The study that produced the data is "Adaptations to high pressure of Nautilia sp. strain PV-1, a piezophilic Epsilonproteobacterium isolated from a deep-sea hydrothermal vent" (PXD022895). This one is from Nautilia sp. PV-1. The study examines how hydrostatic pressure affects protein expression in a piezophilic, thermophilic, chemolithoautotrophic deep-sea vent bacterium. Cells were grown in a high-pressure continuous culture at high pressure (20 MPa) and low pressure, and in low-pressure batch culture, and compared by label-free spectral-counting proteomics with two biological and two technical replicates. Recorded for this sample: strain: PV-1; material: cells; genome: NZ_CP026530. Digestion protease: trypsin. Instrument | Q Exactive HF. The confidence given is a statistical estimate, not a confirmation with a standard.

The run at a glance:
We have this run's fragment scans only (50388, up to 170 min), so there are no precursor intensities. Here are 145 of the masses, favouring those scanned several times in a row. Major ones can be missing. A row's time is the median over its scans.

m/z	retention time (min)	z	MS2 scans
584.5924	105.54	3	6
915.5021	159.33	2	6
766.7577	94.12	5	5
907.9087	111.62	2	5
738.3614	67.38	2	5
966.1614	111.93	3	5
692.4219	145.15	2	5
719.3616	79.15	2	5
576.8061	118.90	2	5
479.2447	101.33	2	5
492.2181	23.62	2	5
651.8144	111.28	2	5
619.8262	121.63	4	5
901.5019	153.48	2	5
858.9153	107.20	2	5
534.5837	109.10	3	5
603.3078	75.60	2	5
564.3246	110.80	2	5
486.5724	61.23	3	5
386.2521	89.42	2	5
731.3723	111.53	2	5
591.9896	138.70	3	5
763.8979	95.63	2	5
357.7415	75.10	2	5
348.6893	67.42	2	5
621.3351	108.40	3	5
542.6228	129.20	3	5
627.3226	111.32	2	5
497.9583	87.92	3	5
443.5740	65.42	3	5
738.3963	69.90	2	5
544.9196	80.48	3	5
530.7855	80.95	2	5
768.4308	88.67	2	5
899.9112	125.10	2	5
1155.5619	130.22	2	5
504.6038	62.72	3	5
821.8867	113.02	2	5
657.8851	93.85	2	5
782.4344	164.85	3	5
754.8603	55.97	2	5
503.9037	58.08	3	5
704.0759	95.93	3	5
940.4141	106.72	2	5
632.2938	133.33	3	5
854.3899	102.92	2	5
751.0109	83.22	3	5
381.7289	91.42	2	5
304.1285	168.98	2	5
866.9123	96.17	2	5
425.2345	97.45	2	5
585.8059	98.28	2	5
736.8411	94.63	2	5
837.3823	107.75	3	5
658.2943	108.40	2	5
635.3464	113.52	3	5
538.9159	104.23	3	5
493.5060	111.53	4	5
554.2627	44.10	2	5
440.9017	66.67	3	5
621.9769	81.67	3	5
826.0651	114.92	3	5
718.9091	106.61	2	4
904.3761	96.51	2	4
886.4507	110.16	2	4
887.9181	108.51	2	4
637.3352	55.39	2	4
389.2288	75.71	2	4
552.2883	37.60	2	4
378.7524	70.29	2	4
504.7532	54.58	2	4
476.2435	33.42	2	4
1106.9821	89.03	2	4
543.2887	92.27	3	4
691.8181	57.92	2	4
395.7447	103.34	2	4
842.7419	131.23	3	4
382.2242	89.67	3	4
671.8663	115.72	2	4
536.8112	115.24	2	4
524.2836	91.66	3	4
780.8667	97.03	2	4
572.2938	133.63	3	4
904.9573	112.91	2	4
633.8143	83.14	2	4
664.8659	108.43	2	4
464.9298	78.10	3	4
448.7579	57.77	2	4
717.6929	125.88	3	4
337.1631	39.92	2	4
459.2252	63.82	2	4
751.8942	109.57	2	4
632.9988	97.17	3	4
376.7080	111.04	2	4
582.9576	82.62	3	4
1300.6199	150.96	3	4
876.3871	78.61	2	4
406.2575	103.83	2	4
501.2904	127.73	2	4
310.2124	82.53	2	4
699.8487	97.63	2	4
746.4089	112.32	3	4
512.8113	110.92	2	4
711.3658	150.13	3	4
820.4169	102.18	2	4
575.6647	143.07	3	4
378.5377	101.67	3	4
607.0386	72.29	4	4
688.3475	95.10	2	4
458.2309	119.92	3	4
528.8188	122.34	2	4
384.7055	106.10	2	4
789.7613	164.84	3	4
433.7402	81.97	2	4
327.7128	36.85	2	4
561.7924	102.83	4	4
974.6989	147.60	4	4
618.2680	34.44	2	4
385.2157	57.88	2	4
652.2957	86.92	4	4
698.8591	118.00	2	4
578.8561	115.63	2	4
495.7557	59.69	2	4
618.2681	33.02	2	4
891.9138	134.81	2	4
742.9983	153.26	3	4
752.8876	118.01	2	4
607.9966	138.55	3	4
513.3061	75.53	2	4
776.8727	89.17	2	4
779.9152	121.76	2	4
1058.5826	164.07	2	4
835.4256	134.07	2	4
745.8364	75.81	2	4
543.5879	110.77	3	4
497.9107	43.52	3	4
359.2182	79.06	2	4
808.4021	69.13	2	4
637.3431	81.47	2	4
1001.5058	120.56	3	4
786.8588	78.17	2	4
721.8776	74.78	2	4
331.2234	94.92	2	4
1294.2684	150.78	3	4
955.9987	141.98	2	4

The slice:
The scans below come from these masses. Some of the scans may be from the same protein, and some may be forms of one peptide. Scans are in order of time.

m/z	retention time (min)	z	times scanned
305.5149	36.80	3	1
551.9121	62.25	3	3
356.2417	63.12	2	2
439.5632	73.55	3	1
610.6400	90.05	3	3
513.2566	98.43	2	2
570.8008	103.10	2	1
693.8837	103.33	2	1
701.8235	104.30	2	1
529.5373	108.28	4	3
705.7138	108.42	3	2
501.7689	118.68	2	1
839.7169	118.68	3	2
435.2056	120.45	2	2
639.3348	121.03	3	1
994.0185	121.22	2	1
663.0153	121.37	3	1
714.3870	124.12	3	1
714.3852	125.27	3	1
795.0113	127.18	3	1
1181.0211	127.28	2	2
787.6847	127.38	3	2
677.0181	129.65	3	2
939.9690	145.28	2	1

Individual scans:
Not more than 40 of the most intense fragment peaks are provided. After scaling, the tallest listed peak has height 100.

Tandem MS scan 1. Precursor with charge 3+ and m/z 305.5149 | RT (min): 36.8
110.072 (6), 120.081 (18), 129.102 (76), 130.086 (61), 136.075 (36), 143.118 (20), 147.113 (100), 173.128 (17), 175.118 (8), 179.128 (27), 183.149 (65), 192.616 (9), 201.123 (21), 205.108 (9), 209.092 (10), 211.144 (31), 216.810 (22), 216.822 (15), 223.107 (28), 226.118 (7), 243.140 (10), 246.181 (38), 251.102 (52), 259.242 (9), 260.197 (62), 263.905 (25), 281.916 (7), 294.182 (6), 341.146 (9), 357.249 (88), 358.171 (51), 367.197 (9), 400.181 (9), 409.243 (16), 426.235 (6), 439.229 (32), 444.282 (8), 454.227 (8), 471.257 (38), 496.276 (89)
Leading candidate: KDNTVPLK
Probability: 90%
Alternative assignments: nothing close
Ion assignments: y1-H2O (129.102), y1-NH3 (130.086), y1 (147.113), y3 2+ (179.128), b2-H2O (226.118), y2 (260.197), b3-NH3 (341.146), y3 (357.249), b3 (358.171)

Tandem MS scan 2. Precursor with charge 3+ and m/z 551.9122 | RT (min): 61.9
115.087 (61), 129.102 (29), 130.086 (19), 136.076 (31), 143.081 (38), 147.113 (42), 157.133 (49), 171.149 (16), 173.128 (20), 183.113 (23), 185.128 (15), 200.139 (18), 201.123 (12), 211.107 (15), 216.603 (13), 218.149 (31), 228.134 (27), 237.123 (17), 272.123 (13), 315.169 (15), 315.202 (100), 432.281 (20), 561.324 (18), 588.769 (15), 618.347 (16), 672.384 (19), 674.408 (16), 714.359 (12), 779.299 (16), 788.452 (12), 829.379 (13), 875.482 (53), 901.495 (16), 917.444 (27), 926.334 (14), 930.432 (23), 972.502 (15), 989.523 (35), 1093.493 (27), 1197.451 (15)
Leading candidate: unassigned

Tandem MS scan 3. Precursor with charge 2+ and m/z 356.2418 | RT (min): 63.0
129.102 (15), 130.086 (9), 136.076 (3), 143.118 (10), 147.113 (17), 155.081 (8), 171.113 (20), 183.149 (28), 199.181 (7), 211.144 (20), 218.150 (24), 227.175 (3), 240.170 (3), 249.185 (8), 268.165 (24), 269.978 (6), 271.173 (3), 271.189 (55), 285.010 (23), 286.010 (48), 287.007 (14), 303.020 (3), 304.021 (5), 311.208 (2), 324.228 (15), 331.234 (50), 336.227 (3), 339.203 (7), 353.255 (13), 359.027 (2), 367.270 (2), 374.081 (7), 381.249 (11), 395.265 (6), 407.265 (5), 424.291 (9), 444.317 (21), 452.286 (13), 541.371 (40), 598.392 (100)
Leading candidate: IGPILAK
Probability: 99%
Alternative assignments: nothing close
Ion assignments: y1-H2O (129.102), y1-NH3 (130.086), a2 (143.118), y1 (147.113), internal-GP (155.081), b2 (171.113), internal-PI-CO (183.149), internal-IL-CO (199.181), internal-PI (211.144), y2 (218.150), internal-IL (227.175), a3 (240.170), b3 (268.165), y5 2+ (271.189), internal-PIL (324.228), y3 (331.234), a4 (353.255), b4 (381.249), internal-PILA (395.265), y4 (444.317), y5 (541.371), y6 (598.392)

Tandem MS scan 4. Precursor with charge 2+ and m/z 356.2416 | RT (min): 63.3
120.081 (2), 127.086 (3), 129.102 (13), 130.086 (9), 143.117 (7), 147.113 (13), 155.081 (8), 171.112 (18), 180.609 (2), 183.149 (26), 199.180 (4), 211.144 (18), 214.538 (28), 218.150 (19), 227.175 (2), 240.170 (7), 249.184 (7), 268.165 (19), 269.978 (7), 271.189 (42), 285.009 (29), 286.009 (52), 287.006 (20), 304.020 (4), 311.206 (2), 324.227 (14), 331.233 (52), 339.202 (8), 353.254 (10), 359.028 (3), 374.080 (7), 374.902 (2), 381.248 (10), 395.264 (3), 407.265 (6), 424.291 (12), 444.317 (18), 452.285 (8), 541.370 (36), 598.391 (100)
The same precursor as scan 3 and at about the same time. Shared peaks include that scan's b4, y1, y2, y3, y4, y5, y5 2+ and y6.
Leading candidate: IGPILAK
Probability: 99%
Alternative assignments: nothing close
Ion assignments: internal-GP-CO (127.086), y1-H2O (129.102), y1-NH3 (130.086), a2 (143.117), y1 (147.113), internal-GP (155.081), b2 (171.112), internal-PI-CO (183.149), internal-IL-CO (199.180), internal-PI (211.144), y2 (218.150), internal-IL (227.175), a3 (240.170), b3 (268.165), y5 2+ (271.189), internal-PIL (324.227), y3 (331.233), a4 (353.254), b4 (381.248), internal-PILA (395.264), y4 (444.317), y5 (541.370), y6 (598.391)

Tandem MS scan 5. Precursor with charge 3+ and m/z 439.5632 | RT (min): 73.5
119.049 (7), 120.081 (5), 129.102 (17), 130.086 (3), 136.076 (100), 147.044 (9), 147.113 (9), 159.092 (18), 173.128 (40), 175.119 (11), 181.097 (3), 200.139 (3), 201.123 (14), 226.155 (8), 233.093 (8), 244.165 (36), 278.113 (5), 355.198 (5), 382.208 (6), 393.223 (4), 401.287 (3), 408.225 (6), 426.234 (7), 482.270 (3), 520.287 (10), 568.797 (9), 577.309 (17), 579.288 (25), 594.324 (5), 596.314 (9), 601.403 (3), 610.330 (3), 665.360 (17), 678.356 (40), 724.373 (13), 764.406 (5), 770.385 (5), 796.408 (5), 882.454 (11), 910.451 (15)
Leading candidate: YNIRPDQWPK
Probability: 99%
Alternative assignments: nothing close
Ion assignments: y1-H2O (129.102), y1-NH3 (130.086), imm(Y) (136.076), y1 (147.113), imm(W) (159.092), y2-H2O (226.155), y2 (244.165), b2 (278.113), internal-IRPD (482.270), y8 2+ (520.287), y9-NH3 2+ (568.797), y9 2+ (577.309), y6 (770.385)

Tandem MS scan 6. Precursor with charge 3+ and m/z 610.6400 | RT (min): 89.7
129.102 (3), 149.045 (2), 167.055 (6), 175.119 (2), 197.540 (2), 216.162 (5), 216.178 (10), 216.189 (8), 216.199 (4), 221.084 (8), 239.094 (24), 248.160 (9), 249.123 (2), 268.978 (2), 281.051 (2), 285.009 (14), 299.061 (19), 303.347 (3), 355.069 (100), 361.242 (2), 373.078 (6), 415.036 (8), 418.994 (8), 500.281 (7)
Leading candidate: unidentified

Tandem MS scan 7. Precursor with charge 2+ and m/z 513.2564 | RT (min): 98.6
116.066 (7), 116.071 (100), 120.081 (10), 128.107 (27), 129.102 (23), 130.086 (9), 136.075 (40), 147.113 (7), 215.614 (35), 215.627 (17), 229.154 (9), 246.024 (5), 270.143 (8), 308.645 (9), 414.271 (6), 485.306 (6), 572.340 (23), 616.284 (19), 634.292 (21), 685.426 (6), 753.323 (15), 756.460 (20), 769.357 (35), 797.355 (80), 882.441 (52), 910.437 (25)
Leading candidate: RDNFTYLP
Probability: 65%
Alternative assignments: something else 35%
Ion assignments: y1 (116.071), imm(F) (120.081), imm(Y) (136.075), y2 (229.154), b5-H2O 2+ (308.645), b5-H2O (616.284), b5 (634.292), a6 (769.357), b6 (797.355), a7 (882.441), b7 (910.437)

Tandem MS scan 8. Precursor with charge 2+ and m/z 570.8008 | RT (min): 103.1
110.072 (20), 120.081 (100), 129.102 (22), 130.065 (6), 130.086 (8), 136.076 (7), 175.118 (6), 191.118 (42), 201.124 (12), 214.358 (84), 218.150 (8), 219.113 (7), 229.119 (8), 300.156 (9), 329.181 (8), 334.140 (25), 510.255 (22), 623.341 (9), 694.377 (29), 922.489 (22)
Leading candidate: FADIALYEAK
Probability: 99%
Alternative assignments: nothing close
Ion assignments: imm(F) (120.081), y1-H2O (129.102), y1-NH3 (130.086), imm(Y) (136.076), a2 (191.118), y2-NH3 (201.124), y2 (218.150), b2 (219.113), internal-DI (229.119), internal-ADI (300.156), y3-H2O (329.181), b3 (334.140), y4 (510.255), y5 (623.341), y6 (694.377), y8 (922.489)

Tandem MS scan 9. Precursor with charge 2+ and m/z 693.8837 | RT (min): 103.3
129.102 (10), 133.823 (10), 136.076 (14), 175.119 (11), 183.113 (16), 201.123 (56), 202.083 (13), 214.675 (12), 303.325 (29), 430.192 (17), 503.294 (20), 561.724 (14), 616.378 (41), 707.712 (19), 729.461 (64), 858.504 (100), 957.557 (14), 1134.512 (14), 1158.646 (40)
Leading candidate: unassigned

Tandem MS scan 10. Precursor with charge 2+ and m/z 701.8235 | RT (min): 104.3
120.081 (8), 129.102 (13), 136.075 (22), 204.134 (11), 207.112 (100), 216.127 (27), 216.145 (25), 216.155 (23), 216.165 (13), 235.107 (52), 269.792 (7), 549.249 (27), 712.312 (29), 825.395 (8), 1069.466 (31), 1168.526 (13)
Leading candidate: SFVDEIYSEEGK
Probability: 99%
Alternative assignments: nothing close
Ion assignments: imm(F) (120.081), y1-H2O (129.102), imm(Y) (136.075), y2 (204.134), a2 (207.112), b2 (235.107), y5 (549.249), y6 (712.312), y7 (825.395), y9 (1069.466), y10 (1168.526)

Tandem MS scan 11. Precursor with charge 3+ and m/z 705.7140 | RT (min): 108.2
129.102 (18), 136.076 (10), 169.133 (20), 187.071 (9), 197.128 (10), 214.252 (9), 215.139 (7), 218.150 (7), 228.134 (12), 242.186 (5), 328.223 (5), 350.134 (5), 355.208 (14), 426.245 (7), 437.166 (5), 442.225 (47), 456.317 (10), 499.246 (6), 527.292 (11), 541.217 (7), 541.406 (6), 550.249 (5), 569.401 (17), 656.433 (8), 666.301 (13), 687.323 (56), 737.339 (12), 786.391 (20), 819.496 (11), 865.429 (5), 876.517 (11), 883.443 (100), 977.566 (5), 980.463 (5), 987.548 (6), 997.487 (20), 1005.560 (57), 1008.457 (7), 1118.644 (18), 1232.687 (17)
Leading candidate: KLTIISYGELNPVC(+57.02)TAHAK
Probability: 99%
Alternative assignments: nothing close
Ion assignments: y1-H2O (129.102), imm(Y) (136.076), internal-PV-CO (169.133), internal-GE (187.071), internal-PV (197.128), internal-LT (215.139), y2 (218.150), internal-LN (228.134), b2 (242.186), internal-LTI (328.223), internal-YGE (350.134), y3 (355.208), y4 (426.245), internal-SYGE (437.166), y8 2+ (442.225), b4 (456.317), y9 2+ (499.246), y5 (527.292), a5 (541.406), b5 (569.401), b6 (656.433), internal-PVC(+57.02)TAH (666.301), y6 (687.323), y7 (786.391), b7 (819.496), y8-H2O (865.429), b8 (876.517), y8 (883.443), a9 (977.566), y9-NH3 (980.463), b9-H2O (987.548), y9 (997.487), b9 (1005.560), b10 (1118.644), b11 (1232.687)

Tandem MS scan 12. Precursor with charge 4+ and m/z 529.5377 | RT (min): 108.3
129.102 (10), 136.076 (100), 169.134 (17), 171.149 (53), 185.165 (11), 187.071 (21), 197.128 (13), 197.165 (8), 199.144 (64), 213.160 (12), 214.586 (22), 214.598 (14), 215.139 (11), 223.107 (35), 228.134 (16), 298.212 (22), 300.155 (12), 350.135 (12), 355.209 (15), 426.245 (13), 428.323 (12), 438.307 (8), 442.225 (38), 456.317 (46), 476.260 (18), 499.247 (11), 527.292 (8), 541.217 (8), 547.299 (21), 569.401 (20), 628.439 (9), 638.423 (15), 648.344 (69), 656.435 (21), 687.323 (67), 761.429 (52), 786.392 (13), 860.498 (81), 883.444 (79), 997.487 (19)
Same neutral mass as scan 11, at another charge and at about the same time. Shared peaks include that scan's y4, y5, y6, y7, y8, y8 2+, y9 and y9 2+.
Leading candidate: KLTIISYGELNPVC(+57.02)TAHAK
Probability: 99%
Alternative assignments: nothing close
Ion assignments: y1-H2O (129.102), imm(Y) (136.076), internal-PV-CO (169.134), internal-GE (187.071), internal-PV (197.128), internal-LT (215.139), internal-LN (228.134), internal-GEL (300.155), internal-YGE (350.135), y3 (355.209), y4 (426.245), a4 (428.323), b4-H2O (438.307), y8 2+ (442.225), b4 (456.317), y9 2+ (499.247), y5 (527.292), b5 (569.401), a6 (628.439), b6-H2O (638.423), b6 (656.435), y6 (687.323), y7 (786.392), y8 (883.444), y9 (997.487)

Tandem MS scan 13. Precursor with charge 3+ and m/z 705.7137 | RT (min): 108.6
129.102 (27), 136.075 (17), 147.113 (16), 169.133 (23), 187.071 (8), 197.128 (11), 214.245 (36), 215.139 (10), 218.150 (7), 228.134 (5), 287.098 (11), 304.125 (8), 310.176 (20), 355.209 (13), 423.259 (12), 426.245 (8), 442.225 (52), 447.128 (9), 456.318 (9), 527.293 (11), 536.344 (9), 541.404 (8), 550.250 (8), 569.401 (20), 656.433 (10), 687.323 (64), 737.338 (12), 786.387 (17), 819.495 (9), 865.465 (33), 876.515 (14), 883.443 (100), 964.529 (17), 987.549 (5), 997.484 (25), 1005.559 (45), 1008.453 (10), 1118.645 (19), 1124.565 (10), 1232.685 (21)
The same precursor as scan 11 and at about the same time. The peaks in common include scan 11's y3, y4, y5, y6, y7, y8, y8 2+ and y9.
Leading candidate: KLTIISYGELNPVC(+57.02)TAHAK
Probability: 99%
Alternative assignments: nothing close
Ion assignments: y1-H2O (129.102), imm(Y) (136.075), y1 (147.113), internal-PV-CO (169.133), internal-GE (187.071), internal-PV (197.128), internal-LT (215.139), y2 (218.150), internal-LN (228.134), y3 (355.209), y4 (426.245), y8 2+ (442.225), b4 (456.318), y5 (527.293), a5 (541.404), b5 (569.401), b6 (656.433), y6 (687.323), y7 (786.387), b7 (819.495), b8 (876.515), y8 (883.443), b9-H2O (987.549), y9 (997.484), b9 (1005.559), b10 (1118.645), b11 (1232.685)

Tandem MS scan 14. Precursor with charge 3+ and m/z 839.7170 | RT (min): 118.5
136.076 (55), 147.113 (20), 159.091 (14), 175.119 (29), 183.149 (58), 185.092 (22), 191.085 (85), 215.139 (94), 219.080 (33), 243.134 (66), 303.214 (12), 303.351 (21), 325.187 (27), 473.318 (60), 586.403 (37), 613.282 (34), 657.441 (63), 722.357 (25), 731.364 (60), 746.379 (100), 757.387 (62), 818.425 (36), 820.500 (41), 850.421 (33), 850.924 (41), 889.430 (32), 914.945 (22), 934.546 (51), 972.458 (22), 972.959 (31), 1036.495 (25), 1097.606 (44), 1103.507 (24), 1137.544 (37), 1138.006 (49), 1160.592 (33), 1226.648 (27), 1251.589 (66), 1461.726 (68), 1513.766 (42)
Leading candidate: IEGNC(+57.02)DEWGTEEYNYALGLKR
Probability: 99%
Alternative assignments: nothing close
Ion assignments: imm(Y) (136.076), imm(W) (159.091), y1 (175.119), a2 (215.139), b2 (243.134), y2 (303.214), y4 (473.318), y5 (586.403), y6 (657.441), y13 2+ (757.387), y7 (820.500), y14 2+ (850.421), y14 2+ isotope (850.924), y15 2+ (914.945), y8 (934.546), y16 2+ (972.458), y16 2+ isotope (972.959), y9 (1097.606), y19 2+ (1138.006), y10 (1226.648), y13 (1513.766)

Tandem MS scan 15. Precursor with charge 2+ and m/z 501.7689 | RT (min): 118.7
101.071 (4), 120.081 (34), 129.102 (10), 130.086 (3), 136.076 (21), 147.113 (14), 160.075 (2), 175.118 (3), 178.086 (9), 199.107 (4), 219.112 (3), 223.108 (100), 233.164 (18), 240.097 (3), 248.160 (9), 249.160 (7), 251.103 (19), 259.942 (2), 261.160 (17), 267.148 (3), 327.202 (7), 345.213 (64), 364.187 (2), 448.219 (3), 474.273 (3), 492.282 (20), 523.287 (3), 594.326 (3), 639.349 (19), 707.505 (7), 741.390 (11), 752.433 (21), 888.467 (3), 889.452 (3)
Leading candidate: SYIFFPTK
Probability: 99%
Alternative assignments: nothing close
Ion assignments: imm(F) (120.081), y1-H2O (129.102), y1-NH3 (130.086), imm(Y) (136.076), y1 (147.113), internal-PT (199.107), a2 (223.108), internal-IF-CO (233.164), y2 (248.160), b2 (251.103), internal-IF (261.160), y3-H2O (327.202), y3 (345.213), b3 (364.187), y4-H2O (474.273), y4 (492.282), y5 (639.349), y6 (752.433)

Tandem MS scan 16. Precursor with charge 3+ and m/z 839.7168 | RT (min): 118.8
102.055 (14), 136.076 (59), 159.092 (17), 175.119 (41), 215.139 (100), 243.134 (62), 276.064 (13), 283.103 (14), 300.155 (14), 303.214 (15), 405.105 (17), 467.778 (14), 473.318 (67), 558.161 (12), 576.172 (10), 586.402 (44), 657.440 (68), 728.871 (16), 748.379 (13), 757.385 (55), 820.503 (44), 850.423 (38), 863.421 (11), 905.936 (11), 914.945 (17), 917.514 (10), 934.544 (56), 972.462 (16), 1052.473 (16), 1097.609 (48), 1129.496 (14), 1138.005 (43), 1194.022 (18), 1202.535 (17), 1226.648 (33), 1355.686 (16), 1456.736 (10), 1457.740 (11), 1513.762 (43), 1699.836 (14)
Same precursor as scan 14 and at about the same time. Shared peaks include scan 14's y9, y10, y13, y13 2+, y14 2+, y15 2+, y16 2+ and y19 2+.
Leading candidate: IEGNC(+57.02)DEWGTEEYNYALGLKR
Probability: 99%
Alternative assignments: nothing close
Ion assignments: imm(E) (102.055), imm(Y) (136.076), imm(W) (159.092), y1 (175.119), a2 (215.139), b2 (243.134), internal-C(+57.02)D (276.064), b3 (300.155), y2 (303.214), internal-C(+57.02)DE (405.105), y8 2+ (467.778), y4 (473.318), y5 (586.402), y6 (657.440), y12 2+ (728.871), y13-H2O 2+ (748.379), y13 2+ (757.385), y7 (820.503), y14 2+ (850.423), y15-H2O 2+ (905.936), y15 2+ (914.945), y8-NH3 (917.514), y8 (934.544), y16 2+ (972.462), y17 2+ (1052.473), y9 (1097.609), y19-NH3 2+ (1129.496), y19 2+ (1138.005), y20-NH3 2+ (1194.022), y20 2+ (1202.535), y10 (1226.648), y11 (1355.686), y12 (1456.736), y12 isotope (1457.740), y13 (1513.762), y14 (1699.836)

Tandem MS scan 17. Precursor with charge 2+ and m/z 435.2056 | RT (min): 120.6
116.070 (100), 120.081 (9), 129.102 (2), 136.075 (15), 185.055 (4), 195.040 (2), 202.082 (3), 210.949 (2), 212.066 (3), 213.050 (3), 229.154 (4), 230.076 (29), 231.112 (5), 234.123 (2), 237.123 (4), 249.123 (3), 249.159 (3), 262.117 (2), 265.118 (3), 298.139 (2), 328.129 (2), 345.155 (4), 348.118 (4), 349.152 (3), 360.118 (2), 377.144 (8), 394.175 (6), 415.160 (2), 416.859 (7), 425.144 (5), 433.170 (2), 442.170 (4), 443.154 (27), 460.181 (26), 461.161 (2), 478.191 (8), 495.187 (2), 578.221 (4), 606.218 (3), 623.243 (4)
Leading candidate: DNFTYLP
Probability: 99%
Alternative assignments: nothing close
Ion assignments: y1 (116.070), imm(F) (120.081), imm(Y) (136.075), a2 (202.082), b2-H2O (212.066), b2-NH3 (213.050), y2 (229.154), b2 (230.076), internal-FT-H2O (231.112), internal-NF-CO (234.123), internal-TY-CO (237.123), internal-FT (249.123), internal-NF (262.117), internal-TY (265.118), a3 (349.152), b3-NH3 (360.118), b3 (377.144), b4-H2O (460.181), b4-NH3 (461.161), b4 (478.191), b5-H2O (623.243)

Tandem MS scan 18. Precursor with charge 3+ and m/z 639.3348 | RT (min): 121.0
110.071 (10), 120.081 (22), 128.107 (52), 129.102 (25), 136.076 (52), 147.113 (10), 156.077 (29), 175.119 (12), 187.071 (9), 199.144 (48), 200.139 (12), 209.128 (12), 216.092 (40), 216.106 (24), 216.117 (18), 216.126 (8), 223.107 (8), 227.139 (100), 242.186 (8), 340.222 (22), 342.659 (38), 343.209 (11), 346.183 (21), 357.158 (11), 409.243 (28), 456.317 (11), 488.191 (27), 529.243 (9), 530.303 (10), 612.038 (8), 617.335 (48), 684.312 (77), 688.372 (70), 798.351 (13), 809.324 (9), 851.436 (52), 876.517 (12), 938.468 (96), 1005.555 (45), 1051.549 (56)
Compared with scan 13, this peptide measures about 199.14 Da lighter. Shared peaks include that scan's b4, b8 and b9. Moved by the same mass, divided by the ion's charge: scan 13's y3 to 156.077 (y1 here), y6 to 488.191 (y4 here), y8 to 684.312 (y6 here), y8 2+ to 342.659 (y6 2+ here), y9 to 798.351 (y7 here).
Leading candidate: KLTIISYGELNPVC(+57.02)TAH
Probability: 99%
Alternative assignments: nothing close
Ion assignments: imm(H) (110.071), imm(Y) (136.076), y1 (156.077), b2 (242.186), y6 2+ (342.659), internal-PVC(+57.02) (357.158), b4 (456.317), y4 (488.191), internal-PVC(+57.02)TA (529.243), y6 (684.312), y7 (798.351), b8 (876.517), b9 (1005.555)

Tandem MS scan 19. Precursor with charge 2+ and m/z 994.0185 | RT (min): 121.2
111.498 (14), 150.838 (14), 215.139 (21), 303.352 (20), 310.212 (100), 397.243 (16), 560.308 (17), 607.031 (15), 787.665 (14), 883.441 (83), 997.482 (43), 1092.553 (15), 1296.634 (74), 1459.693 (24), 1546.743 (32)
Leading candidate: LTIISYGELNPVC(+57.02)TAHAK
Probability: 90%
Alternative assignments: nothing close
Ion assignments: b2 (215.139), b3-H2O (310.212), y8 (883.441), y9 (997.482), y10-H2O (1092.553), y12 (1296.634), y13 (1459.693)

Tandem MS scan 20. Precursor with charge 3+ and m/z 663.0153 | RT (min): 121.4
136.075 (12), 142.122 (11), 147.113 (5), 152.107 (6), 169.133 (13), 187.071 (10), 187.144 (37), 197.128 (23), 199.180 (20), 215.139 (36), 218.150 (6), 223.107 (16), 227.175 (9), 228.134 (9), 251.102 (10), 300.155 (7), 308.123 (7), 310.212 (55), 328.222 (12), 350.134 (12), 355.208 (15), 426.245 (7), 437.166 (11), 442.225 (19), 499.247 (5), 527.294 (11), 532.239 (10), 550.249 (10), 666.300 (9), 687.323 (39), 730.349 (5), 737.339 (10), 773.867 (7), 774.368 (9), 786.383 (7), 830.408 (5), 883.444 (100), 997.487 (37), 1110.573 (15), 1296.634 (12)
The same neutral mass as scan 19, at another charge and at about the same time. The peaks in common include that scan's b2, y8, y9 and y12.
Leading candidate: LTIISYGELNPVC(+57.02)TAHAK
Probability: 99%
Alternative assignments: nothing close
Ion assignments: imm(Y) (136.075), y1 (147.113), internal-GE (187.071), a2 (187.144), b2-H2O (197.128), internal-II-CO (199.180), b2 (215.139), y2 (218.150), internal-SY-CO (223.107), internal-II (227.175), internal-LN (228.134), internal-SY (251.102), internal-GEL (300.155), internal-SYG (308.123), b3-H2O (310.212), b3 (328.222), internal-YGE (350.134), y3 (355.208), y4 (426.245), internal-SYGE (437.166), y8 2+ (442.225), y9 2+ (499.247), y5 (527.294), internal-PVC(+57.02)TAH (666.300), y6 (687.323), y13 2+ (730.349), y14 2+ (773.867), y14 2+ isotope (774.368), y15 2+ (830.408), y8 (883.444), y9 (997.487), y10 (1110.573), y12 (1296.634)

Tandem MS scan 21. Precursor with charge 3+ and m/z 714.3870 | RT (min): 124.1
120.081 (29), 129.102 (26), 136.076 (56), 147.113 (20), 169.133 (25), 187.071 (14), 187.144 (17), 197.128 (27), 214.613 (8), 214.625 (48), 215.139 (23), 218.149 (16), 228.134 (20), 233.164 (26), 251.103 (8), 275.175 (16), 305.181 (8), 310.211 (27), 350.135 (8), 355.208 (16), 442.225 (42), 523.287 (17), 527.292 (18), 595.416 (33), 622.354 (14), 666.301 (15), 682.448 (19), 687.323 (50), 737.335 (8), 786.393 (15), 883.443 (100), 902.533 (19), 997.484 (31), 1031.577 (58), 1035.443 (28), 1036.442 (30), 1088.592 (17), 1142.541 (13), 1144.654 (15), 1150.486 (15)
Leading candidate: (+26.02)-KLTIISYGELNPVC(+57.02)TAHAK
Probability: 35%
Alternative assignments: something else 65%
Ion assignments: y1-H2O (129.102), imm(Y) (136.076), y1 (147.113), internal-PV-CO (169.133), internal-GE (187.071), internal-LT-CO (187.144), internal-PV (197.128), internal-LT (215.139), y2 (218.149), internal-LN (228.134), internal-SY (251.103), internal-YGE (350.135), y3 (355.208), y8 2+ (442.225), y5 (527.292), b5 (595.416), internal-PVC(+57.02)TAH (666.301), b6 (682.448), y6 (687.323), y7 (786.393), y8 (883.443), b8 (902.533), y9 (997.484), b9 (1031.577), b10 (1144.654)

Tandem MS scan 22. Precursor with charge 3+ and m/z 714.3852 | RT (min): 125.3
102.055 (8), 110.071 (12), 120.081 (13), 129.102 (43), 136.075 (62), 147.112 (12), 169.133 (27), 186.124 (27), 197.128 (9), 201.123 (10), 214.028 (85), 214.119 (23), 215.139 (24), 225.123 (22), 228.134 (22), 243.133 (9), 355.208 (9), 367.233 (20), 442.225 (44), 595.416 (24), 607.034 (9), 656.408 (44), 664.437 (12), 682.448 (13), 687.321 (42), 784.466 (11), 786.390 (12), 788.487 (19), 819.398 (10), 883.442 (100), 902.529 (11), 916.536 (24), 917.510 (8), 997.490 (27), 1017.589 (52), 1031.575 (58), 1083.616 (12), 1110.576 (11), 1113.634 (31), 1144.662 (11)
Leading candidate: no confident match

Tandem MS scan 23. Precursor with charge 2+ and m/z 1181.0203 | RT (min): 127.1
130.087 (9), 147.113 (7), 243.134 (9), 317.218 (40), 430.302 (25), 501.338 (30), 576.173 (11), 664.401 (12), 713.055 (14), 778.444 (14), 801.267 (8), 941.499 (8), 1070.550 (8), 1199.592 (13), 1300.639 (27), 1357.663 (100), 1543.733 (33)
Against scan 16, the neutral mass is about 156.10 Da lighter. Recurring here: that scan's b2. Moved by the same mass: scan 16's y2 to 147.113 (y1 here), y4 to 317.218 (y3 here), y5 to 430.302 (y4 here), y6 to 501.338 (y5 here), y7 to 664.401 (y6 here).
Leading candidate: IEGNC(+57.02)DEWGTEEYNYALGLK
Probability: 99%
Alternative assignments: nothing close
Ion assignments: y1-NH3 (130.087), y1 (147.113), b2 (243.134), y3 (317.218), y4 (430.302), y5 (501.338), y6 (664.401), y7 (778.444), b7-NH3 (801.267), y8 (941.499), y9 (1070.550), y10 (1199.592), y11 (1300.639), y12 (1357.663), y13 (1543.733)

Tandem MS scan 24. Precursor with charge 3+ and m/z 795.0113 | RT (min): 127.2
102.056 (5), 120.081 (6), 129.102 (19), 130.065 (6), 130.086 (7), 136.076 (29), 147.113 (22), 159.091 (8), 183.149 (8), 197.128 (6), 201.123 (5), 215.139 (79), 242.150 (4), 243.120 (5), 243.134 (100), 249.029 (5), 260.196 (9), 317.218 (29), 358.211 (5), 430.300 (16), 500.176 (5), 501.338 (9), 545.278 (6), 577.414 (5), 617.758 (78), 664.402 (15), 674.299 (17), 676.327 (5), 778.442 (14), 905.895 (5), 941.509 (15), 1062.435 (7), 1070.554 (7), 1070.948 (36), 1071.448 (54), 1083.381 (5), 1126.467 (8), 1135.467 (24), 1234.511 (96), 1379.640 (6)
Relative to scan 23, this peptide measures about 21.99 Da heavier. Recurring here: scan 23's y1, y3, y4, y5, y6, y7, y8 and y9. Shifted by that mass: that scan's y12 to 1379.640.
Leading candidate: IEGNC(+57.02)DEWGTEEYNYALGLK plus a sodium ion in place of a proton (+21.982 Da), site not determined
Probability: 90%
Alternative assignments: nothing close
Ion assignments: imm(E) (102.056), y1-H2O (129.102), y1-NH3 (130.086), imm(Y) (136.076), y1 (147.113), imm(W) (159.091), a2 (215.139), internal-ALG (242.150), b2 (243.134), y2 (260.196), y3 (317.218), y4 (430.300), y5 (501.338), y6 (664.402), y7 (778.442), y8 (941.509), y18-NH3 2+ (1062.435), y9 (1070.554), y18 2+ (1070.948), y18 2+ isotope (1071.448), y19-H2O 2+ (1126.467), y19 2+ (1135.467), y12 (1379.640)

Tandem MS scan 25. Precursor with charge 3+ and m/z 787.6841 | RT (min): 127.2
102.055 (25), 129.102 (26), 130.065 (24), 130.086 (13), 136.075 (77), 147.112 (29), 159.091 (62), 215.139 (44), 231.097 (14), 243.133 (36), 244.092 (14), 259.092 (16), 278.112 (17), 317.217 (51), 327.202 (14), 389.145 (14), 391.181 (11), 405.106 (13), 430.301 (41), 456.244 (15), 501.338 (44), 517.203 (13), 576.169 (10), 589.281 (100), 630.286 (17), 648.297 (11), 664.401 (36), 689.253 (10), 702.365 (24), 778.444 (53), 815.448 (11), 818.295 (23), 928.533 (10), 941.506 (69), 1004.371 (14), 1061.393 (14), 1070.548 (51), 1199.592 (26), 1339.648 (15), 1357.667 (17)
The same neutral mass as scan 23, at another charge and at about the same time. The peaks in common include that scan's y4, y5, y6, y7, y8, y9, y10 and y12.
Leading candidate: IEGNC(+57.02)DEWGTEEYNYALGLK
Probability: 99%
Alternative assignments: nothing close
Ion assignments: imm(E) (102.055), y1-H2O (129.102), y1-NH3 (130.086), imm(Y) (136.075), y1 (147.112), imm(W) (159.091), a2 (215.139), internal-TE (231.097), b2 (243.133), internal-EE (259.092), internal-YN (278.112), y3 (317.217), internal-C(+57.02)DE (405.106), y4 (430.301), y5 (501.338), y6 (664.401), b6 (689.253), y7 (778.444), b7 (818.295), y8 (941.506), b8 (1004.371), b9 (1061.393), y9 (1070.548), y10 (1199.592), y12-H2O (1339.648), y12 (1357.667)

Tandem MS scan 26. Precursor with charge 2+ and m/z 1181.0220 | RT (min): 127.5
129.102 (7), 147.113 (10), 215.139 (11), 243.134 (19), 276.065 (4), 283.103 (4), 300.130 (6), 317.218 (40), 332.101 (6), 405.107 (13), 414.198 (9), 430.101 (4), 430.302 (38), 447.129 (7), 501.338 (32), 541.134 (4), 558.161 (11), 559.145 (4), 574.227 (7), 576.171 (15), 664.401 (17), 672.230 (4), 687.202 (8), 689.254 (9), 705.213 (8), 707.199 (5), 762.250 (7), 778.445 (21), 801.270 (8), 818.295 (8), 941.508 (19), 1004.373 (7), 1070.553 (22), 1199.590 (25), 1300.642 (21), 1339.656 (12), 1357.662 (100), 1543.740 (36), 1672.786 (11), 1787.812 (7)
Same neutral mass as scan 25, in a different charge state and at about the same time. The peaks in common include that scan's y4, y5, y6, y7, y8, y9, y10 and y12.
Leading candidate: IEGNC(+57.02)DEWGTEEYNYALGLK
Probability: 99%
Alternative assignments: nothing close
Ion assignments: y1-H2O (129.102), y1 (147.113), a2 (215.139), b2 (243.134), internal-C(+57.02)D (276.065), y3 (317.218), internal-GNC(+57.02) (332.101), internal-C(+57.02)DE (405.107), b4 (414.198), y4 (430.302), internal-GNC(+57.02)D (447.129), y5 (501.338), b5 (574.227), y6 (664.401), b6-NH3 (672.230), b6 (689.254), y7 (778.445), b7-NH3 (801.270), b7 (818.295), y8 (941.508), b8 (1004.373), y9 (1070.553), y10 (1199.590), y11 (1300.642), y12-H2O (1339.656), y12 (1357.662), y13 (1543.740), y14 (1672.786), y15 (1787.812)

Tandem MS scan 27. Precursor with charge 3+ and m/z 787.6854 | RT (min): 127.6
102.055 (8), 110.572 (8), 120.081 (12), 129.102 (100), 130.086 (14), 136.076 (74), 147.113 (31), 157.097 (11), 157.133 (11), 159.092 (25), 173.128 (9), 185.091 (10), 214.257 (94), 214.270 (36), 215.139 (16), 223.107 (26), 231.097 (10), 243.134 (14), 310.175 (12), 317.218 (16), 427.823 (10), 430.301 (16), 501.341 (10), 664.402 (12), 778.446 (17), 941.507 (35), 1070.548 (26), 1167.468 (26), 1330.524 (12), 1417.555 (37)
The same precursor as scan 25 and at about the same time. Recurring here: scan 25's y1, y3, y4, y5, y6, y7, y8 and y9.
Leading candidate: IEGNC(+57.02)DEWGTEEYNYALGLK
Probability: 90%
Alternative assignments: nothing close
Ion assignments: imm(E) (102.055), y1-H2O (129.102), y1-NH3 (130.086), imm(Y) (136.076), y1 (147.113), imm(W) (159.092), a2 (215.139), internal-TE (231.097), b2 (243.134), y3 (317.218), y4 (430.301), y5 (501.341), y6 (664.402), y7 (778.446), y8 (941.507), y9 (1070.548)

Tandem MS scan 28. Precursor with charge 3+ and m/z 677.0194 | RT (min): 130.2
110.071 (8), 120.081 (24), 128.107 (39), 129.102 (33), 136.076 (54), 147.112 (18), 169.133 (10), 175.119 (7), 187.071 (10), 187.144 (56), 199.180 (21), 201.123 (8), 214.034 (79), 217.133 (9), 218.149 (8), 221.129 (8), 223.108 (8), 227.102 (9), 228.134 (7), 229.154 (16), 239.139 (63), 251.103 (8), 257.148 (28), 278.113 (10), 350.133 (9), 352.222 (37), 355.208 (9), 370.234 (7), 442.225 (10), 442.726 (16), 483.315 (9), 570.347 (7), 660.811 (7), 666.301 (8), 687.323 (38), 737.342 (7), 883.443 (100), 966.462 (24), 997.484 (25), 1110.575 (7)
Relative to scan 20, this peptide measures about 42.01 Da heavier. Shared peaks include scan 20's y1, y2, y3, y6, y8, y8 2+, y9 and y10. Moved by the same mass: that scan's b2 to 257.148, b3 to 370.234.
Leading candidate: (+42.01)-LTIISYGELNPVC(+57.02)TAHAK
Probability: 90%
Alternative assignments: nothing close
Ion assignments: imm(H) (110.071), a1 (128.107), y1-H2O (129.102), imm(Y) (136.076), y1 (147.112), internal-GE (187.071), y2-NH3 (201.123), y2 (218.149), internal-SY-CO (223.108), internal-LN (228.134), a2 (229.154), b2-H2O (239.139), internal-SY (251.103), b2 (257.148), internal-YGE (350.133), b3-H2O (352.222), y3 (355.208), b3 (370.234), y8 2+ (442.225), b4 (483.315), b5 (570.347), internal-PVC(+57.02)TAH (666.301), y6 (687.323), y8 (883.443), y9 (997.484), y10 (1110.575)

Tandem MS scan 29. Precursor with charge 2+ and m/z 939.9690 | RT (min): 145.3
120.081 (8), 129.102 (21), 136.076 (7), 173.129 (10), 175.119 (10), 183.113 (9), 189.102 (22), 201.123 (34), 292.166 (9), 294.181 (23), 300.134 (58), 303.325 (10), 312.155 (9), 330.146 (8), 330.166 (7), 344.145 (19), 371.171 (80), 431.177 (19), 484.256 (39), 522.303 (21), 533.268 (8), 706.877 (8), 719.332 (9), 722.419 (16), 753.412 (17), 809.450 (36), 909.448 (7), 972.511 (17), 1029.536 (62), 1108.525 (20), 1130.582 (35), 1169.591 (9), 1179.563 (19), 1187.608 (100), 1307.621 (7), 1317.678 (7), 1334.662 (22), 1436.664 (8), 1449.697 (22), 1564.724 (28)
Leading candidate: ISLDDFGTGYSSLSFLR selected as M+1
Probability: 99%
Alternative assignments: nothing close
Ion assignments: imm(F) (120.081), imm(Y) (136.076), a2 (173.129), y1 (175.119), b2-H2O (183.113), b2 (201.123), internal-LDD (344.145), internal-SLDD (431.177), y4 (522.303), y6 (722.419), y7 (809.450), y8 (972.511), y9 (1029.536), y10 (1130.582), y11-H2O (1169.591), y11 (1187.608), y12 (1334.662), y13 (1449.697), y14 (1564.724)

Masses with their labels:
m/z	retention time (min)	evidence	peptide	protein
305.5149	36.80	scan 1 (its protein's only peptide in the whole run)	KDNTVPLK	birA of Escherichia coli, a contaminant (rests on one peptide)
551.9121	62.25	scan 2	unassigned	-
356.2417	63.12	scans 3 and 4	IGPILAK	BatD (B9L893)
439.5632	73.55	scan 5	YNIRPDQWPK	pal
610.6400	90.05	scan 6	unassigned	-
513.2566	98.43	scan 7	RDNFTYLP (uncertain)	pal, if the peptide is right
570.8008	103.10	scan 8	FADIALYEAK	Sensory box/ggdef family protein (B9L5S2)
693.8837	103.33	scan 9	unassigned	-
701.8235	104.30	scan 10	SFVDEIYSEEGK	Sensory box/ggdef family protein (B9L5S2)
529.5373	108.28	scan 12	KLTIISYGELNPVC(+57.02)TAHAK	pal
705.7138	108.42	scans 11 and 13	KLTIISYGELNPVC(+57.02)TAHAK	pal
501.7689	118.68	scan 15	SYIFFPTK	BatD (B9L893)
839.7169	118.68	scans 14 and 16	IEGNC(+57.02)DEWGTEEYNYALGLKR	pal
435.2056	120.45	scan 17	DNFTYLP	pal
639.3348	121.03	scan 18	KLTIISYGELNPVC(+57.02)TAH	pal
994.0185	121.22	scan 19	LTIISYGELNPVC(+57.02)TAHAK	pal
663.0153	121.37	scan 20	LTIISYGELNPVC(+57.02)TAHAK	pal
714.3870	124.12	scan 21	(+26.02)-KLTIISYGELNPVC(+57.02)TAHAK (only a guess)	pal, if the peptide is right
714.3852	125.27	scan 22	unassigned	-
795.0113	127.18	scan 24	IEGNC(+57.02)DEWGTEEYNYALGLK plus a sodium ion in place of a proton (+21.982 Da), site not determined	pal
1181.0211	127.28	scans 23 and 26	IEGNC(+57.02)DEWGTEEYNYALGLK	pal
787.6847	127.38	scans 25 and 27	IEGNC(+57.02)DEWGTEEYNYALGLK	pal
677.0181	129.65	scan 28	(+42.01)-LTIISYGELNPVC(+57.02)TAHAK	pal
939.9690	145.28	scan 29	ISLDDFGTGYSSLSFLR selected as M+1	Sensory box/ggdef family protein (B9L5S2)

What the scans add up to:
- Scans 3, 4 and 15: 2 peptides of BatD (NAMH_0433, B9L893, Nautilia profundicola). These scans cover residues 79-86 and 200-206 of its 472 residues.
- Scans 5, 11, 12, 13, 14, 16, 17, 18, 19, 20, 23, 24, 25, 26, 27 and 28: 7 peptides of Peptidoglycan-associated lipoprotein (pal, B9L7Z3, Nautilia profundicola). These scans cover residues 97-106, 125-145, 162-180 and 189-195 of its 195 residues. Scans 7 and 21 may belong here too.
- Scans 8, 10 and 29: 3 peptides of Sensory box/ggdef family protein (NAMH_1316, B9L5S2, Nautilia profundicola). These scans cover residues 374-383, 552-568 and 580-591 of its 652 residues.